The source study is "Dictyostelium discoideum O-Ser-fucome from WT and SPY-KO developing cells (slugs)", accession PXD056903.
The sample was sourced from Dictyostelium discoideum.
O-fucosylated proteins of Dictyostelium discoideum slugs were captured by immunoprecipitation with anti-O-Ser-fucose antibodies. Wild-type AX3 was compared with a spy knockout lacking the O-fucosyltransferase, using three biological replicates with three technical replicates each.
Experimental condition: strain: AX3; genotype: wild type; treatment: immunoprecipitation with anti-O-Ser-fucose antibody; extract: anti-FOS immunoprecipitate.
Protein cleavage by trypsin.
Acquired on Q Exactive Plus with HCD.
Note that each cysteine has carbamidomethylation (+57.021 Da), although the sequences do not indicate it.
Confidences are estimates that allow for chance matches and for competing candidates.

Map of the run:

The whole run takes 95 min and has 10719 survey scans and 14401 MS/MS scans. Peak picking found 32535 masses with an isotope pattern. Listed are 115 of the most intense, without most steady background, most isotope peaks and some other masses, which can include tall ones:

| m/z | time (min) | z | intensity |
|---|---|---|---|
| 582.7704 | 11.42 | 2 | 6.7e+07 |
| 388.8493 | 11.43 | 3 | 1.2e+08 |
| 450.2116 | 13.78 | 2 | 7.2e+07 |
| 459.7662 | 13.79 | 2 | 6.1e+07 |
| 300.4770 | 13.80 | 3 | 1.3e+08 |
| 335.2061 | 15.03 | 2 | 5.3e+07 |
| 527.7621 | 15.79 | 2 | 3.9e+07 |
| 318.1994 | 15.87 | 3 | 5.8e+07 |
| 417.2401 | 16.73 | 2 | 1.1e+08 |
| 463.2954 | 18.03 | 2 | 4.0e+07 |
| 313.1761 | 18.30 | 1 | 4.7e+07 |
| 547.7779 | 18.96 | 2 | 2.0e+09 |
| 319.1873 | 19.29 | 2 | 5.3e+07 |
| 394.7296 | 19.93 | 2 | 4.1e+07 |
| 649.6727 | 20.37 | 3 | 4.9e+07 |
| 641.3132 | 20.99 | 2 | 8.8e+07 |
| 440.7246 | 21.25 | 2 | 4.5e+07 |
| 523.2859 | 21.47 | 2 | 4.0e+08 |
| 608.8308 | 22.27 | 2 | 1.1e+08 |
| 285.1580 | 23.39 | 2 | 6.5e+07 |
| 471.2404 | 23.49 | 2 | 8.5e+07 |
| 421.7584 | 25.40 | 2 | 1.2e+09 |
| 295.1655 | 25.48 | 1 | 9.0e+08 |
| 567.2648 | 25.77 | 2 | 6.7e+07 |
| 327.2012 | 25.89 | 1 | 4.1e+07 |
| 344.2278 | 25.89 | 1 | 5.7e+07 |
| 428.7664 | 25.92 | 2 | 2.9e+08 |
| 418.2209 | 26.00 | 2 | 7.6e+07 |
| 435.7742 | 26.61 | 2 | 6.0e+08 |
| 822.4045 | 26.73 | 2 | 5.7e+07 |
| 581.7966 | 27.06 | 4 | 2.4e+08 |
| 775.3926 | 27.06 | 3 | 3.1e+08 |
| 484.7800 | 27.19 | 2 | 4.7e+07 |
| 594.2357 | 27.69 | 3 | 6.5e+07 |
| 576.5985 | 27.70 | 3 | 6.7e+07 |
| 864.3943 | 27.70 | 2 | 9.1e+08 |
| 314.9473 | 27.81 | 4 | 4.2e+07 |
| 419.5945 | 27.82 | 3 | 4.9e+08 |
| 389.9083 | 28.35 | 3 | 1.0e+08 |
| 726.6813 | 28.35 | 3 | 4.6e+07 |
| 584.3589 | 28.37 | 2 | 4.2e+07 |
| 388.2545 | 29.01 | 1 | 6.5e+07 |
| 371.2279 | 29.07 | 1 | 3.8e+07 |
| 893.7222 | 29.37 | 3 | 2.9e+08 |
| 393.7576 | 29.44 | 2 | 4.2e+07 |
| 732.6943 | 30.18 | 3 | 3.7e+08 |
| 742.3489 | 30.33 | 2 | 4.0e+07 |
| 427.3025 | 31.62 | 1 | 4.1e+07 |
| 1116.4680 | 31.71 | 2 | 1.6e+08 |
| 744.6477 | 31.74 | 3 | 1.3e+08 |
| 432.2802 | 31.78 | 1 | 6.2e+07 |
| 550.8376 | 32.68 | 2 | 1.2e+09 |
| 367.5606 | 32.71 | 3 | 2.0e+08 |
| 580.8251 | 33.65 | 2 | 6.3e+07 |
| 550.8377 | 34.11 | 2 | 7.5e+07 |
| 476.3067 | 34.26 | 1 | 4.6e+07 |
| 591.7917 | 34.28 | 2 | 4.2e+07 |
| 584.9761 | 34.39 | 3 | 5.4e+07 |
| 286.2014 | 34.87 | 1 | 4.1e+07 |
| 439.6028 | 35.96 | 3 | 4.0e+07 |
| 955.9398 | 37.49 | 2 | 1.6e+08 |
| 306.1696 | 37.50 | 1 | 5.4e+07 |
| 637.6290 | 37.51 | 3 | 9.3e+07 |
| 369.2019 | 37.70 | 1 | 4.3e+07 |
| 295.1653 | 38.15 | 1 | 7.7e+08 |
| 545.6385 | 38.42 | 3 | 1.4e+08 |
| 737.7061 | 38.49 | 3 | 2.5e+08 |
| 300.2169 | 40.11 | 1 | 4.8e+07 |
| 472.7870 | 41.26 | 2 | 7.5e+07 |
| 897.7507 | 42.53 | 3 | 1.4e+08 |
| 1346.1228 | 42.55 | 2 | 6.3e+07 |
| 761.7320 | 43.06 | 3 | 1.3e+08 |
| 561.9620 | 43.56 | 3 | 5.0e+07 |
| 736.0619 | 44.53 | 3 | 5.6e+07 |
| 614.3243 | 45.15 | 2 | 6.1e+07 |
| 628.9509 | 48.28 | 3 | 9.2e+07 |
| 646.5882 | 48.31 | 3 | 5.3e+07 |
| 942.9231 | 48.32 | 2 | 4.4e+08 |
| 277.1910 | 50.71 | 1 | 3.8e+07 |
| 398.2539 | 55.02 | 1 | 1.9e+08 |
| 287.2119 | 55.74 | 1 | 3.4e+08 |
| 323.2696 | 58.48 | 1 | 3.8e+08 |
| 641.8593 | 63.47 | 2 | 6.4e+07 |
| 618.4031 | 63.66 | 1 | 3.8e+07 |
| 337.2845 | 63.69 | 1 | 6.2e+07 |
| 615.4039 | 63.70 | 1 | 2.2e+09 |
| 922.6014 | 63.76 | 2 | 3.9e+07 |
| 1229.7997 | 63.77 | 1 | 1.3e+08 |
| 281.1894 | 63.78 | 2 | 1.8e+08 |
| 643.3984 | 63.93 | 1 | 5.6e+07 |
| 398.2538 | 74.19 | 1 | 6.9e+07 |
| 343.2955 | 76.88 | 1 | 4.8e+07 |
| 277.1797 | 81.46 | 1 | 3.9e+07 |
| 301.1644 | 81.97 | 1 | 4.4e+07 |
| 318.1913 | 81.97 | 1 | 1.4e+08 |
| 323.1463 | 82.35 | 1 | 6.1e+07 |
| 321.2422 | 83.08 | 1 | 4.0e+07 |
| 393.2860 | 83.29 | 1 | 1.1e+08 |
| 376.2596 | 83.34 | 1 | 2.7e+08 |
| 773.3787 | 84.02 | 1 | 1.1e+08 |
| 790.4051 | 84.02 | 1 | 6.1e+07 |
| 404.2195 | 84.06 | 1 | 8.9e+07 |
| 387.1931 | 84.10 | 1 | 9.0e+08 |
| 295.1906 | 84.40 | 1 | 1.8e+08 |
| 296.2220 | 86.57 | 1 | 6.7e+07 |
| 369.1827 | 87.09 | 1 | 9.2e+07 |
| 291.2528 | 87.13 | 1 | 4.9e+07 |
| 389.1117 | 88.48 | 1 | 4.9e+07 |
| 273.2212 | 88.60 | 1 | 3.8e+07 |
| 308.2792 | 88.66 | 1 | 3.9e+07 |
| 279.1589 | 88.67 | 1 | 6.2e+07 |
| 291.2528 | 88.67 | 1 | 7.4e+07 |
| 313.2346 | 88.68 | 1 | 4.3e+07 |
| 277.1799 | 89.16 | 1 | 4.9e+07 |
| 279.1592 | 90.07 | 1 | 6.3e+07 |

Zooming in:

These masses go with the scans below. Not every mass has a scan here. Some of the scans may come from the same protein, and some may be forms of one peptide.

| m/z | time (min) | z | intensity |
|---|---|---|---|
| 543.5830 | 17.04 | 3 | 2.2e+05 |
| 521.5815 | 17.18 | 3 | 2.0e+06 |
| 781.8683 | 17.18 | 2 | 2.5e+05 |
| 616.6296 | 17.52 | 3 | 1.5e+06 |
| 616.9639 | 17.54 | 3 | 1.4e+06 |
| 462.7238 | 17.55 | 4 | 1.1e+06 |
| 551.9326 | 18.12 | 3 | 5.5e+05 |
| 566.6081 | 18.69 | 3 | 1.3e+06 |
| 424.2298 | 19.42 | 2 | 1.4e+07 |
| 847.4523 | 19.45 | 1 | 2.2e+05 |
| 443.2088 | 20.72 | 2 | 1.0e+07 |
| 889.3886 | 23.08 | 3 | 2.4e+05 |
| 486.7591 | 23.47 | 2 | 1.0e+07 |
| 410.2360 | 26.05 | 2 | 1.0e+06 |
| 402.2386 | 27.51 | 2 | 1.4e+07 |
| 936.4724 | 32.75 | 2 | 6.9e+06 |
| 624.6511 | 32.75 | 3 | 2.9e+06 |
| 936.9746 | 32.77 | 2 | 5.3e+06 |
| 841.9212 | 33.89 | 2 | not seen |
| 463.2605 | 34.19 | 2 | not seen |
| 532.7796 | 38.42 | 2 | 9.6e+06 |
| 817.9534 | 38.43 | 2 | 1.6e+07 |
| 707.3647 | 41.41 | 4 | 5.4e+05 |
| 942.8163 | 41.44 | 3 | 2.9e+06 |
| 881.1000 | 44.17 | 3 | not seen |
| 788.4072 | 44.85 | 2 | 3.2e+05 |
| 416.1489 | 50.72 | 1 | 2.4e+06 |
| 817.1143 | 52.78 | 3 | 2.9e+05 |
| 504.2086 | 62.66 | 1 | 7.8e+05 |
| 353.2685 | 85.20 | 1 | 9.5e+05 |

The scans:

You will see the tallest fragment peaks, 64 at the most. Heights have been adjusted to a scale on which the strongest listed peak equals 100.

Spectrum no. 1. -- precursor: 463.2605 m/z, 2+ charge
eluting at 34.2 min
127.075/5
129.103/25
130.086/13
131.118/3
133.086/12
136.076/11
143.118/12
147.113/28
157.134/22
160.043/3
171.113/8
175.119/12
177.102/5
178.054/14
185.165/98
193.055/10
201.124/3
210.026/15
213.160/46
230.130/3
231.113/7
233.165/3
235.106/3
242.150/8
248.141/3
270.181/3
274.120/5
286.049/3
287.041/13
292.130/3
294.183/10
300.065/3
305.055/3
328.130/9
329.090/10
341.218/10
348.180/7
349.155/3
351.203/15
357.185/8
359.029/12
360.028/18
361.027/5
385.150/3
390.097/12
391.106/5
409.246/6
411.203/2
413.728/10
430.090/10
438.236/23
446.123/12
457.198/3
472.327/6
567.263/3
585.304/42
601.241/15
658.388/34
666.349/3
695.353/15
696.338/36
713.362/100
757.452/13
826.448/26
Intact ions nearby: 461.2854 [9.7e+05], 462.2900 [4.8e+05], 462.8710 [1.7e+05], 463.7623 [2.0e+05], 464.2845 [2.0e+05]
Peak identities:
y1	147.113
y2	294.183
y3	351.203
y4	438.236
y5	585.304
y6	713.362
y6 2+	357.185
y7	826.448
y7 2+	413.728
b2	213.160
b3	341.218
y1-H2O	129.103
y1-NH3	130.086
y6-H2O	695.353
y6-NH3	696.338
y6-H2O 2+	348.180
a2	185.165
int(FS)	235.106
int(LQ)	242.150
int(FSG-H2O)	274.120
int(FSG)	292.130
Peptide: VLQFSGFK (prob. 99%)

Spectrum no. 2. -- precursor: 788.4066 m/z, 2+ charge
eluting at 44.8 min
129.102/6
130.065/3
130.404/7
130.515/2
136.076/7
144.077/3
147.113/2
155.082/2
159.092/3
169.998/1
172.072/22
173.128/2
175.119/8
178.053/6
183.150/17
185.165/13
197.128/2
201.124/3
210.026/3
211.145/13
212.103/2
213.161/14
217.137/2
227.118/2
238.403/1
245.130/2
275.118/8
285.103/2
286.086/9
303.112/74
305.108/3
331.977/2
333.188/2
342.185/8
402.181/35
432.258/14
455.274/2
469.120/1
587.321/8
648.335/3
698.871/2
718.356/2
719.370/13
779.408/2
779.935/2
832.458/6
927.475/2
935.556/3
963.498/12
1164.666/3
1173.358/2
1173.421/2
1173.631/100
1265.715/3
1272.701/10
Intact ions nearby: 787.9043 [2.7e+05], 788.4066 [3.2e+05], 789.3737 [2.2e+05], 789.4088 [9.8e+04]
Peak identities:
y1	175.119
y3	333.188
y4	432.258
y6	648.335
y7	719.370
y8	832.458
y9	963.498
y11	1173.631
y11 2+	587.321
y12	1272.701
b2	172.072
b3	303.112
b4	402.181
b9	927.475
b3-H2O	285.103
b3-NH3	286.086
a2	144.077
a3	275.118
int(PI-CO)	183.150
int(VP)	197.128
int(PI)	211.145
int(PIM)	342.185
Peptide: NGMVPIMIATDVASR isolated at M+1 (prob. 99%)

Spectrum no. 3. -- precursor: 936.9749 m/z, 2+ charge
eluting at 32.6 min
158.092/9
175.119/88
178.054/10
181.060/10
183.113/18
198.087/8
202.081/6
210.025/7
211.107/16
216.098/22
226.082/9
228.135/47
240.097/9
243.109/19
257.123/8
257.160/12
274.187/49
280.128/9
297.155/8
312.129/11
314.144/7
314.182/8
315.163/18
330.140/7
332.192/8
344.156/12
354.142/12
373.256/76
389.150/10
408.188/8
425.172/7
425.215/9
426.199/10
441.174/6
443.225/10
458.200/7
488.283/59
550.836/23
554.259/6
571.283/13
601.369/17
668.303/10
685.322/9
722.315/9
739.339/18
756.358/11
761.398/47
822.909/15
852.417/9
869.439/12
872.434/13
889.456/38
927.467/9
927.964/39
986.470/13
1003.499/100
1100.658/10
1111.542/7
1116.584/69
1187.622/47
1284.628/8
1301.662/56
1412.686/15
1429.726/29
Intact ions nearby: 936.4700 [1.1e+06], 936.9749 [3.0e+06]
Peak identities:
y1	175.119
y2	274.187
y3	373.256
y4	488.283
y5	601.369
y6	761.398
y7	889.456
y8	1003.499
y9	1116.584
y10	1187.622
y11	1301.662
y12	1429.726
y14 2+	822.909
b2	228.135
b3	315.163
b4	443.225
b5	571.283
b6	685.322
b7	756.358
b8	869.439
b10	1111.542
y1-NH3	158.092
y2-NH3	257.160
y7-NH3	872.434
y8-NH3	986.470
y11-NH3	1284.628
y12-NH3	1412.686
b2-NH3	211.107
b3-H2O	297.155
b4-H2O	425.215
b4-NH3	426.199
b5-NH3	554.259
b6-NH3	668.303
b7-NH3	739.339
b8-NH3	852.417
precursor-H2O 2+	927.467
precursor-NH3 2+	927.964
int(SQ-H2O)	198.087
int(NS)	202.081
int(SQ)	216.098
int(QN)	243.109
int(QQ)	257.123
int(NSQ-H2O)	312.129
int(QNA)	314.144
int(NSQ)	330.140
int(SQQ)	344.156
int(CID)	389.150
int(NSQQ)	458.200
Peptide: LNSQQNALNQCIDVVR isolated at M+1 (prob. 99%)

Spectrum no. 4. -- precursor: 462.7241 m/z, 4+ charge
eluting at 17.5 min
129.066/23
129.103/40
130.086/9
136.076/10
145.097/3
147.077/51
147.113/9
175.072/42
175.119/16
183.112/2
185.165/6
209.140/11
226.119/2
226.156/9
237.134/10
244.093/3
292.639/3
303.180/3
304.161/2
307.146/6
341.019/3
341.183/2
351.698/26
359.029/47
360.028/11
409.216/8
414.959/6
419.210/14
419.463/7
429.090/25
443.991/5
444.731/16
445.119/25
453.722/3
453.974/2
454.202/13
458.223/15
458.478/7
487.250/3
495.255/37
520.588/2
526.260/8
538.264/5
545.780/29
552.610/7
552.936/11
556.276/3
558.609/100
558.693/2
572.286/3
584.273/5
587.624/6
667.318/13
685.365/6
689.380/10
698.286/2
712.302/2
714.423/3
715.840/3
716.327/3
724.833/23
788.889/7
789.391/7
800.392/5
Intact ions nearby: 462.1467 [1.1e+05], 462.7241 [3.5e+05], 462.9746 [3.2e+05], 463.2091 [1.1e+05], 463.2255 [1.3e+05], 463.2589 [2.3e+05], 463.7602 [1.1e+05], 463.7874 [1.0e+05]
Peak identities:
y1	175.119
y2	304.161
y5 2+	351.698
y6 2+	409.216
y7 2+	444.731
y8 2+	495.255
y9 2+	545.780
y11 2+	667.318
y12 2+	724.833
y13 2+	788.889
y13 3+	526.260
y14 3+	558.609
y14 4+	419.210
y15 3+	587.624
b2	175.072
y4-NH3	572.286
y5-NH3	685.365
y6-NH3	800.392
y12-H2O 2+	715.840
y12-NH3 2+	716.327
a2	147.077
precursor-H2O 4+	458.223
int(PK)	226.156
int(NE)	244.093
int(PKD)	341.183
int(PKDNE)	584.273
y14 4+ 13C	419.463
precursor-H2O 4+ 13C	458.478
y13 2+ 13C	789.391
Peptide: SSPKDNETTADLERER (prob. 99%)

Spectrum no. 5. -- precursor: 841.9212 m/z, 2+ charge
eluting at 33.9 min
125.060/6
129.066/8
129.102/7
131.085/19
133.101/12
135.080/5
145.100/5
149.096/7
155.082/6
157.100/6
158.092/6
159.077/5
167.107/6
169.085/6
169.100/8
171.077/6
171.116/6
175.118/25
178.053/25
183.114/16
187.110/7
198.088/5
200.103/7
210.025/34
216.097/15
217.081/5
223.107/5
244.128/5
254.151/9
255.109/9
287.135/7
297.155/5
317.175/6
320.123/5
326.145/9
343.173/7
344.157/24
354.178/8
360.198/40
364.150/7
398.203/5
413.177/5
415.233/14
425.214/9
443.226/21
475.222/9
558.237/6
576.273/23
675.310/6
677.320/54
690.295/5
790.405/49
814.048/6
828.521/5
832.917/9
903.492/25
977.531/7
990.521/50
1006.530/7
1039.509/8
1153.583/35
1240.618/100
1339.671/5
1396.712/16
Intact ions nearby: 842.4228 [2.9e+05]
Peak identities:
y1	175.118
y3	360.198
y4	475.222
y5	576.273
y6	677.320
y7	790.405
y8	903.492
y9	990.521
y10	1153.583
y11	1240.618
y13	1396.712
b2	129.066
b3	200.103
b4	287.135
b5	344.157
b6	443.226
y1-NH3	158.092
y3-NH3	343.173
b5-H2O	326.145
b6-H2O	425.214
b8-H2O	675.310
a6	415.233
precursor-H2O 2+	832.917
int(AS)	159.077
int(VS)	187.110
int(GAS-H2O)	198.088
int(GAS)	216.097
int(TD)	217.081
int(SGV)	244.128
Peptide: AGASGVSYSLLTTDNAR (prob. 99%)

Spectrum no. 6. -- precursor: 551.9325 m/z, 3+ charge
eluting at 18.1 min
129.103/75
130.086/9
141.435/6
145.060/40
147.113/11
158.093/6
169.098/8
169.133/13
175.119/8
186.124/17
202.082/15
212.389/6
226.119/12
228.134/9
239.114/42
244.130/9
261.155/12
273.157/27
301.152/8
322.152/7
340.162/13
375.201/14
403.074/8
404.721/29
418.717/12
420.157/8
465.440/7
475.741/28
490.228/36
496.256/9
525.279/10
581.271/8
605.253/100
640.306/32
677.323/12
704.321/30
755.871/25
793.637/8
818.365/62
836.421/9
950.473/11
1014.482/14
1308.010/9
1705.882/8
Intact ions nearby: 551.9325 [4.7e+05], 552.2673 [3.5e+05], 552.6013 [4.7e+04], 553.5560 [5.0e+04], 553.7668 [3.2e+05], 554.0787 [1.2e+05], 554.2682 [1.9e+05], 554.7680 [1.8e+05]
Peak identities:
y1	147.113
y2	261.155
y3	375.201
y4	490.228
y5	605.253
y6	704.321
y7	818.365
y9	1014.482
y12 2+	677.323
b2	145.060
b3	202.082
b4	301.152
b7	640.306
b9	836.421
b9 2+	418.717
b10	950.473
b10 2+	475.741
b11 2+	525.279
y1-H2O	129.103
y1-NH3	130.086
y2-NH3	244.130
a4	273.157
int(TH)	239.114
int(THT-H2O)	322.152
int(THT)	340.162
Peptide: SGGVTHTPVNVDDNNK (prob. 99%)

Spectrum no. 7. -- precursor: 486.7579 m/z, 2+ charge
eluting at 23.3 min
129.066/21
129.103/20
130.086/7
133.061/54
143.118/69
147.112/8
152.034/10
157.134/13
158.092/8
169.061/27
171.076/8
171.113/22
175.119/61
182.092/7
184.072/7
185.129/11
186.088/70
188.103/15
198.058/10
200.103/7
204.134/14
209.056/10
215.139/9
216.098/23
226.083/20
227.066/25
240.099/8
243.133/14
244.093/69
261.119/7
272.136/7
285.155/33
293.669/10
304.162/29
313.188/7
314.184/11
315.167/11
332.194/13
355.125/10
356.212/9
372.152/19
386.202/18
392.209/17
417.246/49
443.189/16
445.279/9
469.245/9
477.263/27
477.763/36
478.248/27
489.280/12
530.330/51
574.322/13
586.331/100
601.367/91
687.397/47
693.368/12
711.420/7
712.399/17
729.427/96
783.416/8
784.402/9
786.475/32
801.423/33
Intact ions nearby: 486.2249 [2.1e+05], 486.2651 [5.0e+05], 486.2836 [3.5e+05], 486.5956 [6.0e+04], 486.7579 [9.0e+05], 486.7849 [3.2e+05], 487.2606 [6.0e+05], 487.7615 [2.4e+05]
Peak identities:
y1	175.119
y2	304.162
y3	417.246
y4	530.330
y5	601.367
y6	729.427
b2	244.093
b3	372.152
b4	443.189
y1-NH3	158.092
y6-H2O	711.420
y6-NH3	712.399
y6-H2O 2+	356.212
b2-H2O	226.083
b2-NH3	227.066
b3-NH3	355.125
a2	216.098
precursor-NH3 2+	478.248
int(AL-CO)	157.134
int(AL)	185.129
int(QA)	200.103
int(LE-CO)	215.139
int(LE)	243.133
int(QAL)	313.188
Peptide: DQQALLER (prob. 99%)
Another precursor seems to contribute: GINTPSLNR/2 at m/z 486.27, with b2 171.113, b3 285.155, b4 386.202, y4 489.280, y5 586.331, y7 801.423

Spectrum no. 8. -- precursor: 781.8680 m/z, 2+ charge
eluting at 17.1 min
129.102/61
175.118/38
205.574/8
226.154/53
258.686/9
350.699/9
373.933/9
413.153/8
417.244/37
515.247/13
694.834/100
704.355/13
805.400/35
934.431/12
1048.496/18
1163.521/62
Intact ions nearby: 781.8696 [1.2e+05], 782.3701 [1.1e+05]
Peak identities:
y1	175.118
y3	417.244
y6	704.355
y7	805.400
y8	934.431
y9	1048.496
y10	1163.521
y12 2+	694.834
b5	515.247
int(PK)	226.154
Peptide: SSPKDNETTADLER (prob. 99%)

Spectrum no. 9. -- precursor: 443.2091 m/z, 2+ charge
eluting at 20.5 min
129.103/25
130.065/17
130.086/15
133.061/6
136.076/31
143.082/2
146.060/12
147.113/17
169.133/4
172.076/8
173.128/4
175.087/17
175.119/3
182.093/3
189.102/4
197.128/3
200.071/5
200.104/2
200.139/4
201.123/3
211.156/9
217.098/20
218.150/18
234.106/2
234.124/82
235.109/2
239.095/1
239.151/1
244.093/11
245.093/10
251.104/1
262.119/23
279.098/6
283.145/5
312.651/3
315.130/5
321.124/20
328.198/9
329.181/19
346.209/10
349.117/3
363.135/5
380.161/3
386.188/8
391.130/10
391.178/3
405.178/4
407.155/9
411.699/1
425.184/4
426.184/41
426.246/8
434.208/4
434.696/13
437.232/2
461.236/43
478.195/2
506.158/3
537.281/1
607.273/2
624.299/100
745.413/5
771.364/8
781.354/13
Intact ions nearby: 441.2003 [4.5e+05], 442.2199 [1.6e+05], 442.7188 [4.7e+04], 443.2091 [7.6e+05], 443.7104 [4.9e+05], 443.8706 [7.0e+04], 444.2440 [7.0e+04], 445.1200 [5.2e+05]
Peak identities:
y1	147.113
y2	218.150
y3	346.209
y4	461.236
y5	624.299
y5 2+	312.651
y6	771.364
y6 2+	386.188
b2	262.119
b3	425.184
y1-H2O	129.103
y1-NH3	130.086
y2-H2O	200.139
y2-NH3	201.123
y3-H2O	328.198
y3-NH3	329.181
y5-NH3	607.273
b2-NH3	245.093
a2	234.124
precursor-H2O 2+	434.208
precursor-NH3 2+	434.696
int(QA)	200.104
int(DQ)	244.093
int(YD-CO)	251.104
int(YD)	279.098
int(DQA)	315.130
int(YDQ)	407.155
int(YDQA)	478.195
imm. Y	136.076
Peptide: NFYDQAK (prob. 99%)

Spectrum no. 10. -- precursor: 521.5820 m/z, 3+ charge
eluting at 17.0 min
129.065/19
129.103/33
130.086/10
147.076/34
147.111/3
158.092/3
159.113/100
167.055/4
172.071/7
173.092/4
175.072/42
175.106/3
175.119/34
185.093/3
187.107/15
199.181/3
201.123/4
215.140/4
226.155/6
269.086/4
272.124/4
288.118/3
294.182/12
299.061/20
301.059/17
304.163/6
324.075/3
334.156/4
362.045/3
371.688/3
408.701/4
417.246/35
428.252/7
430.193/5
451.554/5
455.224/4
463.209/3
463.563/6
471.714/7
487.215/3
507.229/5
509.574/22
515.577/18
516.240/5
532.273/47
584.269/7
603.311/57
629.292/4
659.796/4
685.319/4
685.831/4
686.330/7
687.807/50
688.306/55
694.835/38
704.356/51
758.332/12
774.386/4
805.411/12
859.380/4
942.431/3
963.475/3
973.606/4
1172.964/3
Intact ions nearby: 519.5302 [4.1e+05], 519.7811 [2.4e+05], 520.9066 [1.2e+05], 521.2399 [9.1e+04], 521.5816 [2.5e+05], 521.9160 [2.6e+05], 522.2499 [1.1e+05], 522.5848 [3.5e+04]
The same neutral mass as scan 8, at another charge and at about the same time. Recurring here: scan 8's y1, y3, y6, y7 and y12 2+.
Peak identities:
y1	175.119
y2	304.163
y3	417.246
y4	532.273
y5	603.311
y6	704.356
y7	805.411
y12 2+	694.835
y12 3+	463.563
b2	175.072
b3	272.124
b6	629.292
b7	758.332
b8	859.380
b8 2+	430.193
b10 2+	516.240
y1-NH3	158.092
y12-H2O 2+	685.831
y12-NH3 2+	686.330
b9-H2O 2+	471.714
b10-H2O 2+	507.229
a2	147.076
precursor-H2O 3+	515.577
int(TA)	173.092
int(SP)	185.093
int(PK)	226.155
int(TAD)	288.118
int(PKDN)	455.224
int(KDNE)	487.215
int(PKDNE)	584.269
int(PKDNET)	685.319
Peptide: SSPKDNETTADLER (prob. 99%)

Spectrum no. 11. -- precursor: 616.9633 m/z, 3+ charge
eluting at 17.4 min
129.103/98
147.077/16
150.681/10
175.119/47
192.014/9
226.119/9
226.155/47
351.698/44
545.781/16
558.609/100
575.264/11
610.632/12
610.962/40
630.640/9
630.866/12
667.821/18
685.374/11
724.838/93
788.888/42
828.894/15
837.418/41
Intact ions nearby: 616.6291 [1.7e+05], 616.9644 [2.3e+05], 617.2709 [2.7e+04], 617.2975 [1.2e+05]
Peak identities:
y1	175.119
y5 2+	351.698
y9 2+	545.781
y12 2+	724.838
y13 2+	788.888
y14 2+	837.418
y14 3+	558.609
y5-NH3	685.374
y14-NH3 2+	828.894
a2	147.077
precursor-H2O 3+	610.632
precursor-NH3 3+	610.962
int(PK)	226.155
Peptide: SSPKDNETTADLERER isolated at M+1 (prob. 90%)

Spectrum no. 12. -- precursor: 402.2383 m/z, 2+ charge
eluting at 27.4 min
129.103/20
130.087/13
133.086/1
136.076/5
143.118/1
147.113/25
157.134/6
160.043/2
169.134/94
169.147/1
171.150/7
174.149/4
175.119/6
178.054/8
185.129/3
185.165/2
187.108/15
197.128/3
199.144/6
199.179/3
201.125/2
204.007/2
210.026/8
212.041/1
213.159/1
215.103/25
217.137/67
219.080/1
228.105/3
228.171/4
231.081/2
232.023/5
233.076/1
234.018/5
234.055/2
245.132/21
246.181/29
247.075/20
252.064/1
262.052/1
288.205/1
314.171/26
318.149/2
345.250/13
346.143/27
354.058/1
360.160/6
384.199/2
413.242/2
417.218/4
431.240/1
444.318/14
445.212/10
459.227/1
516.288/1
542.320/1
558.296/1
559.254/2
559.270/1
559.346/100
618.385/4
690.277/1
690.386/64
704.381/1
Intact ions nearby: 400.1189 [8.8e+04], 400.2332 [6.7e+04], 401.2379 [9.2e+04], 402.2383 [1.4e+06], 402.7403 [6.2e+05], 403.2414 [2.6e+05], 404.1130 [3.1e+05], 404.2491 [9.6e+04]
Peak identities:
y1	147.113
y2	246.181
y3	345.250
y4	444.318
y5	559.346
y6	690.386
b2	245.132
b3	360.160
b4	459.227
b5	558.296
y1-H2O	129.103
y1-NH3	130.087
y2-H2O	228.171
y5-NH3	542.320
a2	217.137
int(VV-CO)	171.150
int(DV-CO)	187.108
int(VV)	199.144
int(DV)	215.103
int(MD-CO)	219.080
int(MD)	247.075
int(DVV)	314.171
int(MDV)	346.143
int(DVVV)	413.242
int(MDVV)	445.212
Peptide: LMDVVVK (prob. 99%)

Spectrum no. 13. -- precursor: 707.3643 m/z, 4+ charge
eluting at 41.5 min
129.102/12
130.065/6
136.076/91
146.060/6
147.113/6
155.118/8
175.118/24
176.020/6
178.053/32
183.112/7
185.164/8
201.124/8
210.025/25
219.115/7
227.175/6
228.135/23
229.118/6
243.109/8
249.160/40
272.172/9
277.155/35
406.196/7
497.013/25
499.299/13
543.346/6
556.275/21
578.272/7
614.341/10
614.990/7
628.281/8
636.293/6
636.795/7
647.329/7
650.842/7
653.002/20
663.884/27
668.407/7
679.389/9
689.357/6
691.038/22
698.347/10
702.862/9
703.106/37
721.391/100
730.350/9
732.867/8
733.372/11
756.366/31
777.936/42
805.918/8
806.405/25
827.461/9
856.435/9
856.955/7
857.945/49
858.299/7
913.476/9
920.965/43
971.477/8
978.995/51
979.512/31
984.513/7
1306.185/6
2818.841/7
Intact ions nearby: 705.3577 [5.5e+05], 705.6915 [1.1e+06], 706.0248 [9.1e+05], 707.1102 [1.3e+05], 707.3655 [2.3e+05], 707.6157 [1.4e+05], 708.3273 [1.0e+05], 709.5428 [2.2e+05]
Peak identities:
y1	175.118
y10 2+	614.341
y11 2+	663.884
y12 2+	721.391
y13 2+	777.936
y14 2+	857.945
y15 3+	614.990
y16 2+	978.995
y16 3+	653.002
b2	228.135
b7	756.366
y15-NH3 2+	913.476
precursor-NH3 4+	702.862
Peptide: LNSQQNALNQCIDVVRDQQALLER isolated at M+1 (prob. 90%)

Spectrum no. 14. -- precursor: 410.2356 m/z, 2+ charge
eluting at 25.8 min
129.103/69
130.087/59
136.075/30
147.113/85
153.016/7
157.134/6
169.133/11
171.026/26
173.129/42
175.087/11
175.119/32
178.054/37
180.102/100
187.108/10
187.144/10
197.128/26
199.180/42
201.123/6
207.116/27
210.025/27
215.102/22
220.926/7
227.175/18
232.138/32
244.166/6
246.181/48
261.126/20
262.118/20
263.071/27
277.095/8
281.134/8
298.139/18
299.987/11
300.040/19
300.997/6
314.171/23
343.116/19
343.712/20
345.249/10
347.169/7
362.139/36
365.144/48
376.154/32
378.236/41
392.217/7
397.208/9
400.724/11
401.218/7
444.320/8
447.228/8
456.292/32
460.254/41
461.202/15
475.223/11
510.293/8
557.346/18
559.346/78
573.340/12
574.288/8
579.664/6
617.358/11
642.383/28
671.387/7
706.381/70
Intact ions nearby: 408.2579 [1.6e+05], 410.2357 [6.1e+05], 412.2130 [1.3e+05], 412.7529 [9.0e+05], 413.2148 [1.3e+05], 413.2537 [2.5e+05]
Against scan 12, the neutral mass is about 15.99 Da heavier. Recurring here: that scan's y1, y2, y3, y4 and y5. Shifted by that mass: scan 12's b2 to 261.126, b3 to 376.154, b4 to 475.223, b5 to 574.288, y6 to 706.381.
Peak identities:
y1	147.113
y2	246.181
y3	345.249
y4	444.320
y5	559.346
y6	706.381
b2	261.126
b3	376.154
b4	475.223
b5	574.288
y1-H2O	129.103
y1-NH3	130.087
y6-CH4SO	642.383
b2-CH4SO	197.128
b5-CH4SO	510.293
a4	447.228
precursor-CH4SO 2+	378.236
int(DVV)	314.171
int(M(ox)DV)	362.139
Peptide: LM(ox)DVVVK (prob. 99%)

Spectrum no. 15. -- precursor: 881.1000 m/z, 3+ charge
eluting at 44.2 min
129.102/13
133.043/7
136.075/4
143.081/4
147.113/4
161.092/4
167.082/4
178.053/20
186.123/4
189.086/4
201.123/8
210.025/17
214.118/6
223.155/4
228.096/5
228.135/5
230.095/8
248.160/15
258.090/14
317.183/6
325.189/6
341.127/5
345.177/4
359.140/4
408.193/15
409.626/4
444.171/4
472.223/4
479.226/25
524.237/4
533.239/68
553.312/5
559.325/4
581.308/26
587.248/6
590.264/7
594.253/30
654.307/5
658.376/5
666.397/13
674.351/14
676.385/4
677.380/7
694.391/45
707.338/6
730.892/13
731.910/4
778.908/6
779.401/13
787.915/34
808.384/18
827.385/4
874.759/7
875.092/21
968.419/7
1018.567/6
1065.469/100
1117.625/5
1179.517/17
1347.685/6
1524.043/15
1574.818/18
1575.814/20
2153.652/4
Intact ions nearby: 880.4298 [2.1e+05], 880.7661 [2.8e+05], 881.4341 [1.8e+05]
Peak identities:
y1	147.113
y2	248.160
y3	408.193
y4	479.226
y5	594.253
y6	707.338
y7	808.384
y8	968.419
y9	1065.469
y9 2+	533.239
y10	1179.517
y10 2+	590.264
b2	189.086
b4	345.177
b6	581.308
b7	694.391
b10	1018.567
b11	1117.625
b11 2+	559.325
b13	1347.685
b13 2+	674.351
b14 2+	730.892
b15	1574.818
b15 2+	787.915
y1-H2O	129.102
y9-H2O 2+	524.237
b3-H2O	228.096
b7-H2O	676.385
b15-H2O 2+	778.908
b15-NH3 2+	779.401
a2	161.092
a4	317.183
a6	553.312
a7	666.397
precursor-NH3 3+	874.759
int(NV-CO)	186.123
int(NV)	214.118
int(IN)	228.135
int(PC-CO)	230.095
int(PC)	258.090
int(PIN)	325.189
int(PCT-H2O)	341.127
int(PCT)	359.140
int(NVDD)	444.171
int(PCTI)	472.223
int(PCTID)	587.248
int(PINVDD)	654.307
imm. C(cam)	133.043
precursor-NH3 3+ 13C	875.092
b15 13C	1575.814
Peptide: STGVVHIPINVDDLNPCTIDACTK isolated at M+2 (prob. 99%)

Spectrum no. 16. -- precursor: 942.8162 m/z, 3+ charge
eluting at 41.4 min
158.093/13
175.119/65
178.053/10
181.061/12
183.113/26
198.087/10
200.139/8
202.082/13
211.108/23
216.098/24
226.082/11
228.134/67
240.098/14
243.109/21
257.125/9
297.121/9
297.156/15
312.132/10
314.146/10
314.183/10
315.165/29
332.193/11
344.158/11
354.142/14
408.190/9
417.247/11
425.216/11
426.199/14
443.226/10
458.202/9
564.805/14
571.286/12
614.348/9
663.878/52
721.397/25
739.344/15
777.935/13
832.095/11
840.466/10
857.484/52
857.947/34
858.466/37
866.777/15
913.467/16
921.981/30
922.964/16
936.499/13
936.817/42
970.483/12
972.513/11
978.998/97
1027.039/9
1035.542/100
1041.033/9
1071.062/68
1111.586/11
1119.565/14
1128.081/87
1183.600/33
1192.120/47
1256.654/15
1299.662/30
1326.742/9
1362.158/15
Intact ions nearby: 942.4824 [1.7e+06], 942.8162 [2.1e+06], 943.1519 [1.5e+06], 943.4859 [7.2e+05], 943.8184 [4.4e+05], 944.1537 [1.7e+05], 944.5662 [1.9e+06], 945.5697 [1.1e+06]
Peak identities:
y1	175.119
y3	417.247
y7	857.484
y8	972.513
y9 2+	564.805
y10 2+	614.348
y11	1326.742
y11 2+	663.878
y12 2+	721.397
y13 2+	777.935
y14 2+	857.947
y15 2+	921.981
y16 2+	978.998
y17 2+	1035.542
y18 2+	1071.062
y19 2+	1128.081
y20 2+	1192.120
y22 2+	1299.662
y22 3+	866.777
b2	228.134
b3	315.165
b4	443.226
b5	571.286
y1-NH3	158.093
y7-NH3	840.466
y9-NH3	1111.586
y15-NH3 2+	913.467
y16-NH3 2+	970.483
y17-NH3 2+	1027.039
y19-NH3 2+	1119.565
y20-NH3 2+	1183.600
b2-NH3	211.108
b3-H2O	297.156
b4-H2O	425.216
b4-NH3	426.199
b7-NH3	739.344
a2	200.139
precursor-NH3 3+	936.817
int(SQ-H2O)	198.087
int(NS)	202.082
int(SQ)	216.098
int(QN)	243.109
int(QQ)	257.125
int(QNA)	314.146
int(SQQ)	344.158
int(NSQQ)	458.202
Peptide: LNSQQNALNQCIDVVRDQQALLER isolated at M+1 (prob. 99%)

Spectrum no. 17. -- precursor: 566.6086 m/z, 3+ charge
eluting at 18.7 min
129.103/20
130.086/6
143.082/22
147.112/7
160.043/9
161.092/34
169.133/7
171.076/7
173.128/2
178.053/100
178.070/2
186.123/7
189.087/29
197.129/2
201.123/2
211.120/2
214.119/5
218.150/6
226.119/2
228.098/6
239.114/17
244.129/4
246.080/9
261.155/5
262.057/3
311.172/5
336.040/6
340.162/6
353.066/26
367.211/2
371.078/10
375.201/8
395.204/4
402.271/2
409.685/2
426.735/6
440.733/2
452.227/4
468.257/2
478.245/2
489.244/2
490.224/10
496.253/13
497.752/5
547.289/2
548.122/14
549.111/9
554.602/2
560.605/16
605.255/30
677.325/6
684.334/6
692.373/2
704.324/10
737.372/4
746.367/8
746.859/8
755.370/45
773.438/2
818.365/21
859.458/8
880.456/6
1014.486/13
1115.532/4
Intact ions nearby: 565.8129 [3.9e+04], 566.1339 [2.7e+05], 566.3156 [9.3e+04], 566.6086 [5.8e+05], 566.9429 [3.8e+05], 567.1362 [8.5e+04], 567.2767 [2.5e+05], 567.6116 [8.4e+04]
Peak identities:
y1	147.112
y2	261.155
y3	375.201
y4	490.224
y5	605.255
y6	704.324
y7	818.365
y7 2+	409.685
y9	1014.486
y10	1115.532
y12 2+	677.325
y14 2+	755.370
b2	189.087
b7	684.334
b9	880.456
b9 2+	440.733
b10 2+	497.752
b11 2+	547.289
y1-H2O	129.103
y1-NH3	130.086
y2-NH3	244.129
y14-H2O 2+	746.367
y14-NH3 2+	746.859
b2-H2O	171.076
b3-H2O	228.098
b10-NH3 2+	489.244
a2	161.092
precursor-H2O 3+	560.605
int(PV-CO)	169.133
int(VT-CO)	173.128
int(VN-CO)	186.123
int(PV)	197.129
int(VT)	201.123
int(TH-CO)	211.120
int(VN)	214.119
int(TH)	239.114
int(PVN)	311.172
int(THT)	340.162
int(GVTH)	395.204
Peptide: STGVTHTPVNVDDNNK (prob. 99%)

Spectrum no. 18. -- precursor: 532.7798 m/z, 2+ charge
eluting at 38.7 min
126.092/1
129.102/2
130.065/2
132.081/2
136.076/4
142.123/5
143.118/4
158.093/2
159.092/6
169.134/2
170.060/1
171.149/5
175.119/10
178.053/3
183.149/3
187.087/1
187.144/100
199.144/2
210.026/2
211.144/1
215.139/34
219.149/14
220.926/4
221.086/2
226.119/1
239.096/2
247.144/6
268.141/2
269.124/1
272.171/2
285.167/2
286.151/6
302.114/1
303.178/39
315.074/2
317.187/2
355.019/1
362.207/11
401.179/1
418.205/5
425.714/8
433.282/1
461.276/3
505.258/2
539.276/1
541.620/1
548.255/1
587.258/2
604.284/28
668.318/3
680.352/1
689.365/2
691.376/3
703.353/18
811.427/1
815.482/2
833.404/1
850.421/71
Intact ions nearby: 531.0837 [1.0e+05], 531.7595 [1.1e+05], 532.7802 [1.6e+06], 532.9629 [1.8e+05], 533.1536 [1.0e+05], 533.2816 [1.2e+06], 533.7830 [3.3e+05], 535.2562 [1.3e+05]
Peak identities:
y1	175.119
y2	303.178
y3	418.205
y4	604.284
y5	703.353
y6	850.421
y6 2+	425.714
b2	215.139
b3	362.207
b4	461.276
y1-NH3	158.093
y2-H2O	285.167
y2-NH3	286.151
y3-NH3	401.179
y4-NH3	587.258
a2	187.144
a4	433.282
int(FV-CO)	219.149
int(FV)	247.144
int(WD)	302.114
int(FVWD)	548.255
imm. W	159.092
Peptide: TIFVWDQR (prob. 99%)

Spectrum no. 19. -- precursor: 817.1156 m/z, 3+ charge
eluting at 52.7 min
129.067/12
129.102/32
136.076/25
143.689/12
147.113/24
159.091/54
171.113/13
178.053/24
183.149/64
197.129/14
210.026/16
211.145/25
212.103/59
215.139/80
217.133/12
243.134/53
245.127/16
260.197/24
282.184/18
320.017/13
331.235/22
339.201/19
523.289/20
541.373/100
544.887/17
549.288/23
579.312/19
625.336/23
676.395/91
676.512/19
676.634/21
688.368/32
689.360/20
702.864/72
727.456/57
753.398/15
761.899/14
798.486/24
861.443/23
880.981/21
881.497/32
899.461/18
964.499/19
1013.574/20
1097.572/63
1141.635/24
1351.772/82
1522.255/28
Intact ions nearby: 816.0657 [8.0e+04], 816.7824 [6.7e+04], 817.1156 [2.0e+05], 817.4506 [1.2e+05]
Peak identities:
y1	147.113
y2	260.197
y3	331.235
y5	541.373
y6	727.456
y7	798.486
y9	1013.574
y10	1141.635
y12	1351.772
y12 2+	676.395
y16 2+	880.981
b2	243.134
b7	688.368
b9	899.461
b11	1097.572
y1-H2O	129.102
b6-H2O	523.289
a2	215.139
int(GA)	129.067
int(IG)	171.113
int(PI-CO)	183.149
int(PI)	211.145
int(PN)	212.103
int(FP-CO)	217.133
int(FP)	245.127
int(PIA)	282.184
int(PIQ)	339.201
imm. W	159.091
Peptide: EIIGAGFPNPTPIQSQAWPIALK isolated at M+1 (prob. 99%)

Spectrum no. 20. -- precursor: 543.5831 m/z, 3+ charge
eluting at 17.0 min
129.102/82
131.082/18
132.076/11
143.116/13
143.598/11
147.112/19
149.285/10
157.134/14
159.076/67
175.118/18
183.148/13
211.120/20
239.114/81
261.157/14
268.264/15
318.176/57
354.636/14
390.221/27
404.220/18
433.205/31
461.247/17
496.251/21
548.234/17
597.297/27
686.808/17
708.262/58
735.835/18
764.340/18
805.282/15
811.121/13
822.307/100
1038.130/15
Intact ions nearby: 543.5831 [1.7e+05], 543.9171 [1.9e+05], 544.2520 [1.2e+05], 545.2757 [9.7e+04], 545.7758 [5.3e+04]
Peak identities:
y1	147.112
y2	261.157
y2 2+	131.082
y3	318.176
y4	433.205
y5	548.234
y6	708.262
y6 2+	354.636
y7	822.307
y13 2+	735.835
y14 2+	764.340
b2	159.076
b5	496.251
b6	597.297
b8 2+	404.220
b9 2+	461.247
y1-H2O	129.102
y7-NH3	805.282
int(TH-CO)	211.120
int(TH)	239.114
Peptide: TGVTHTPINCDDGNK (prob. 99%)

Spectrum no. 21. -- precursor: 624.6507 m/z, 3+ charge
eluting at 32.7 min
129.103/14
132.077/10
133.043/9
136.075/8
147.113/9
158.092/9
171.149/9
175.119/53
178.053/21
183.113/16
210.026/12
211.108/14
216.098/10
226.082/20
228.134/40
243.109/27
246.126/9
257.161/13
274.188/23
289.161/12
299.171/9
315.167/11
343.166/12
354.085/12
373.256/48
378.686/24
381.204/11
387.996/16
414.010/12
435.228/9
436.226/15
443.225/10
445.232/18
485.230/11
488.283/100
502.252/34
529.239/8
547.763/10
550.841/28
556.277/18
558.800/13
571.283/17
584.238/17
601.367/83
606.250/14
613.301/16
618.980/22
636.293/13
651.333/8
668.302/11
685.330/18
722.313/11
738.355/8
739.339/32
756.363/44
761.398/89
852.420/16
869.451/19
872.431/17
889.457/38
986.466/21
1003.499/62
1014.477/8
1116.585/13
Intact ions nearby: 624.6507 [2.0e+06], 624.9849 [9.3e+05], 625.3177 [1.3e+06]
Peak identities:
y1	175.119
y2	274.188
y3	373.256
y4	488.283
y5	601.367
y6	761.398
y6 2+	381.204
y7	889.457
y7 2+	445.232
y8	1003.499
y8 2+	502.252
y9	1116.585
y9 2+	558.800
y11 2+	651.333
b2	228.134
b3	315.167
b4	443.225
b5	571.283
b6	685.330
b7	756.363
b8	869.451
y1-NH3	158.092
y2-NH3	257.161
y7-NH3	872.431
y7-H2O 2+	436.226
y8-NH3	986.466
b2-NH3	211.108
b6-NH3	668.302
b7-H2O	738.355
b7-NH3	739.339
b8-NH3	852.420
precursor-NH3 3+	618.980
int(SQ)	216.098
int(QN)	243.109
int(NAL)	299.171
imm. C(cam)	133.043
Peptide: LNSQQNALNQCIDVVR (prob. 99%)

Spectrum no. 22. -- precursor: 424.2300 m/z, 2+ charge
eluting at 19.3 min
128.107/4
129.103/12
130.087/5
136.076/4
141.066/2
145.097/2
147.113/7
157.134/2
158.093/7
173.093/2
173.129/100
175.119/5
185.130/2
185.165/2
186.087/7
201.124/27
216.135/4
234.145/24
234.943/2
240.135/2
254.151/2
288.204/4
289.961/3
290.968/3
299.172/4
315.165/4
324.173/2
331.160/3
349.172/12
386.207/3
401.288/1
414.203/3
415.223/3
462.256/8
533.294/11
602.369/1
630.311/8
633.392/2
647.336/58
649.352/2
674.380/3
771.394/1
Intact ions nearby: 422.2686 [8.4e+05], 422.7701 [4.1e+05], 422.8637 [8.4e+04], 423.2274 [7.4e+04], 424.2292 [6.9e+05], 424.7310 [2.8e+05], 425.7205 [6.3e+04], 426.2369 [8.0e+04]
Peak identities:
y1	147.113
y2	234.145
y3	349.172
y4	462.256
y5	533.294
y6	647.336
y6 2+	324.173
b2	201.124
b3	315.165
b4	386.207
y1-H2O	129.103
y1-NH3	130.087
y2-H2O	216.135
y3-H2O	331.160
y6-NH3	630.311
a2	173.129
precursor-H2O 2+	415.223
int(AL-CO)	157.134
int(NA-CO)	158.093
int(AL)	185.130
int(NA)	186.087
int(LNA)	299.172
Peptide: SLNALDSK (prob. 99%)

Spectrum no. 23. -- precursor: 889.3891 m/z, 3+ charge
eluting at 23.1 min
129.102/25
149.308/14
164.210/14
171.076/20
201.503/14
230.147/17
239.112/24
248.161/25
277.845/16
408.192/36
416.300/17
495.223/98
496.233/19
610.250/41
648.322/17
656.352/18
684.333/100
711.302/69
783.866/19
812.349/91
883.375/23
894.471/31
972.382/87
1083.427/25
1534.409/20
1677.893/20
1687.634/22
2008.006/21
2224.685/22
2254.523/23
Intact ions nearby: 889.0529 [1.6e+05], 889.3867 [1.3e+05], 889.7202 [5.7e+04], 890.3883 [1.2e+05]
Peak identities:
y2	248.161
y3	408.192
y4	495.223
y5	610.250
y6	711.302
y7	812.349
y8	972.382
b7	684.333
b9	894.471
y1-H2O	129.102
y2-H2O	230.147
y4-H2O 2+	239.112
b2-H2O	171.076
precursor-NH3 3+	883.375
Peptide: STGVTHTPINVDDNNQCTTDSCTK isolated at M+1 (prob. 85%)

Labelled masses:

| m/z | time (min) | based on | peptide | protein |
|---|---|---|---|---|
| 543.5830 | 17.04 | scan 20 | TGVTHTPINCDDGNK | ecmA |
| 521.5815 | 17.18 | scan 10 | SSPKDNETTADLER | nup62 |
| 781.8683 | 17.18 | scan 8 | SSPKDNETTADLER | nup62 |
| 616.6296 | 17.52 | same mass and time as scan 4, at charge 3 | SSPKDNETTADLERER | nup62 |
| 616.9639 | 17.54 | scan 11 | SSPKDNETTADLERER isolated at M+1 | nup62 |
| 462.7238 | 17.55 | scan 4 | SSPKDNETTADLERER | nup62 |
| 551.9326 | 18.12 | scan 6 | SGGVTHTPVNVDDNNK | ecmA |
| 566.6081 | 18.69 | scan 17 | STGVTHTPVNVDDNNK | ecmA |
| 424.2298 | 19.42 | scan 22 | SLNALDSK | nup62 |
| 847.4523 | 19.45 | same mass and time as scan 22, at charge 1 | SLNALDSK | nup62 |
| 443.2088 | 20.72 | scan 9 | NFYDQAK | nup62 |
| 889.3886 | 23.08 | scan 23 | STGVTHTPINVDDNNQCTTDSCTK isolated at M+1 | ecmA |
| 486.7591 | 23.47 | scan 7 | DQQALLER | nup62 |
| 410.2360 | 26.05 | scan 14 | LM(ox)DVVVK | nup62 |
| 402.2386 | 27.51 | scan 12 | LMDVVVK | nup62 |
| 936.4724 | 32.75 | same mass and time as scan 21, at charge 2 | LNSQQNALNQCIDVVR | nup62 |
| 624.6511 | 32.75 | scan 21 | LNSQQNALNQCIDVVR | nup62 |
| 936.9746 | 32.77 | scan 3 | LNSQQNALNQCIDVVR isolated at M+1 | nup62 |
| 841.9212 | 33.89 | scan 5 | AGASGVSYSLLTTDNAR | ddx17 |
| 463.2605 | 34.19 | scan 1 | VLQFSGFK | ddx17 |
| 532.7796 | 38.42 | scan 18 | TIFVWDQR | nup62 |
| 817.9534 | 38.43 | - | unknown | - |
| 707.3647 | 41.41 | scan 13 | LNSQQNALNQCIDVVRDQQALLER isolated at M+1 | nup62 |
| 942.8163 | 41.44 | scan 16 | LNSQQNALNQCIDVVRDQQALLER isolated at M+1 | nup62 |
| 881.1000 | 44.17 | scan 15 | STGVVHIPINVDDLNPCTIDACTK isolated at M+2 | ecmA |
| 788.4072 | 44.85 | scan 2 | NGMVPIMIATDVASR isolated at M+1 | ddx17 |
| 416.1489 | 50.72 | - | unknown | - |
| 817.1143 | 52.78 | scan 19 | EIIGAGFPNPTPIQSQAWPIALK isolated at M+1 | ddx17 |
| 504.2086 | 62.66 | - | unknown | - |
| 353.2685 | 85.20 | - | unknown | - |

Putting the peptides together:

- Scans 1, 2, 5 and 19: 4 peptides of Probable ATP-dependent RNA helicase ddx17 (ddx17, Q54CE0). These scans cover residues 398-420, 648-655, 677-691 and 723-739 of its 785 residues.
- Scans 3, 4, 7, 8, 9, 10, 11, 12, 13, 14, 16, 18, 21 and 22: 9 peptides of Nuclear pore protein (nup62, Q86IX4). These scans cover residues 546-560, 571-609 and 612-627 of its 709 residues.
- Scans 6, 15, 17, 20 and 23: 5 peptides of Extracellular matrix protein A (ecmA, Q54YG2). These scans cover residues 176-199, 296-319, 464-479, 1136-1151 and 1473-1487 of its 1710 residues.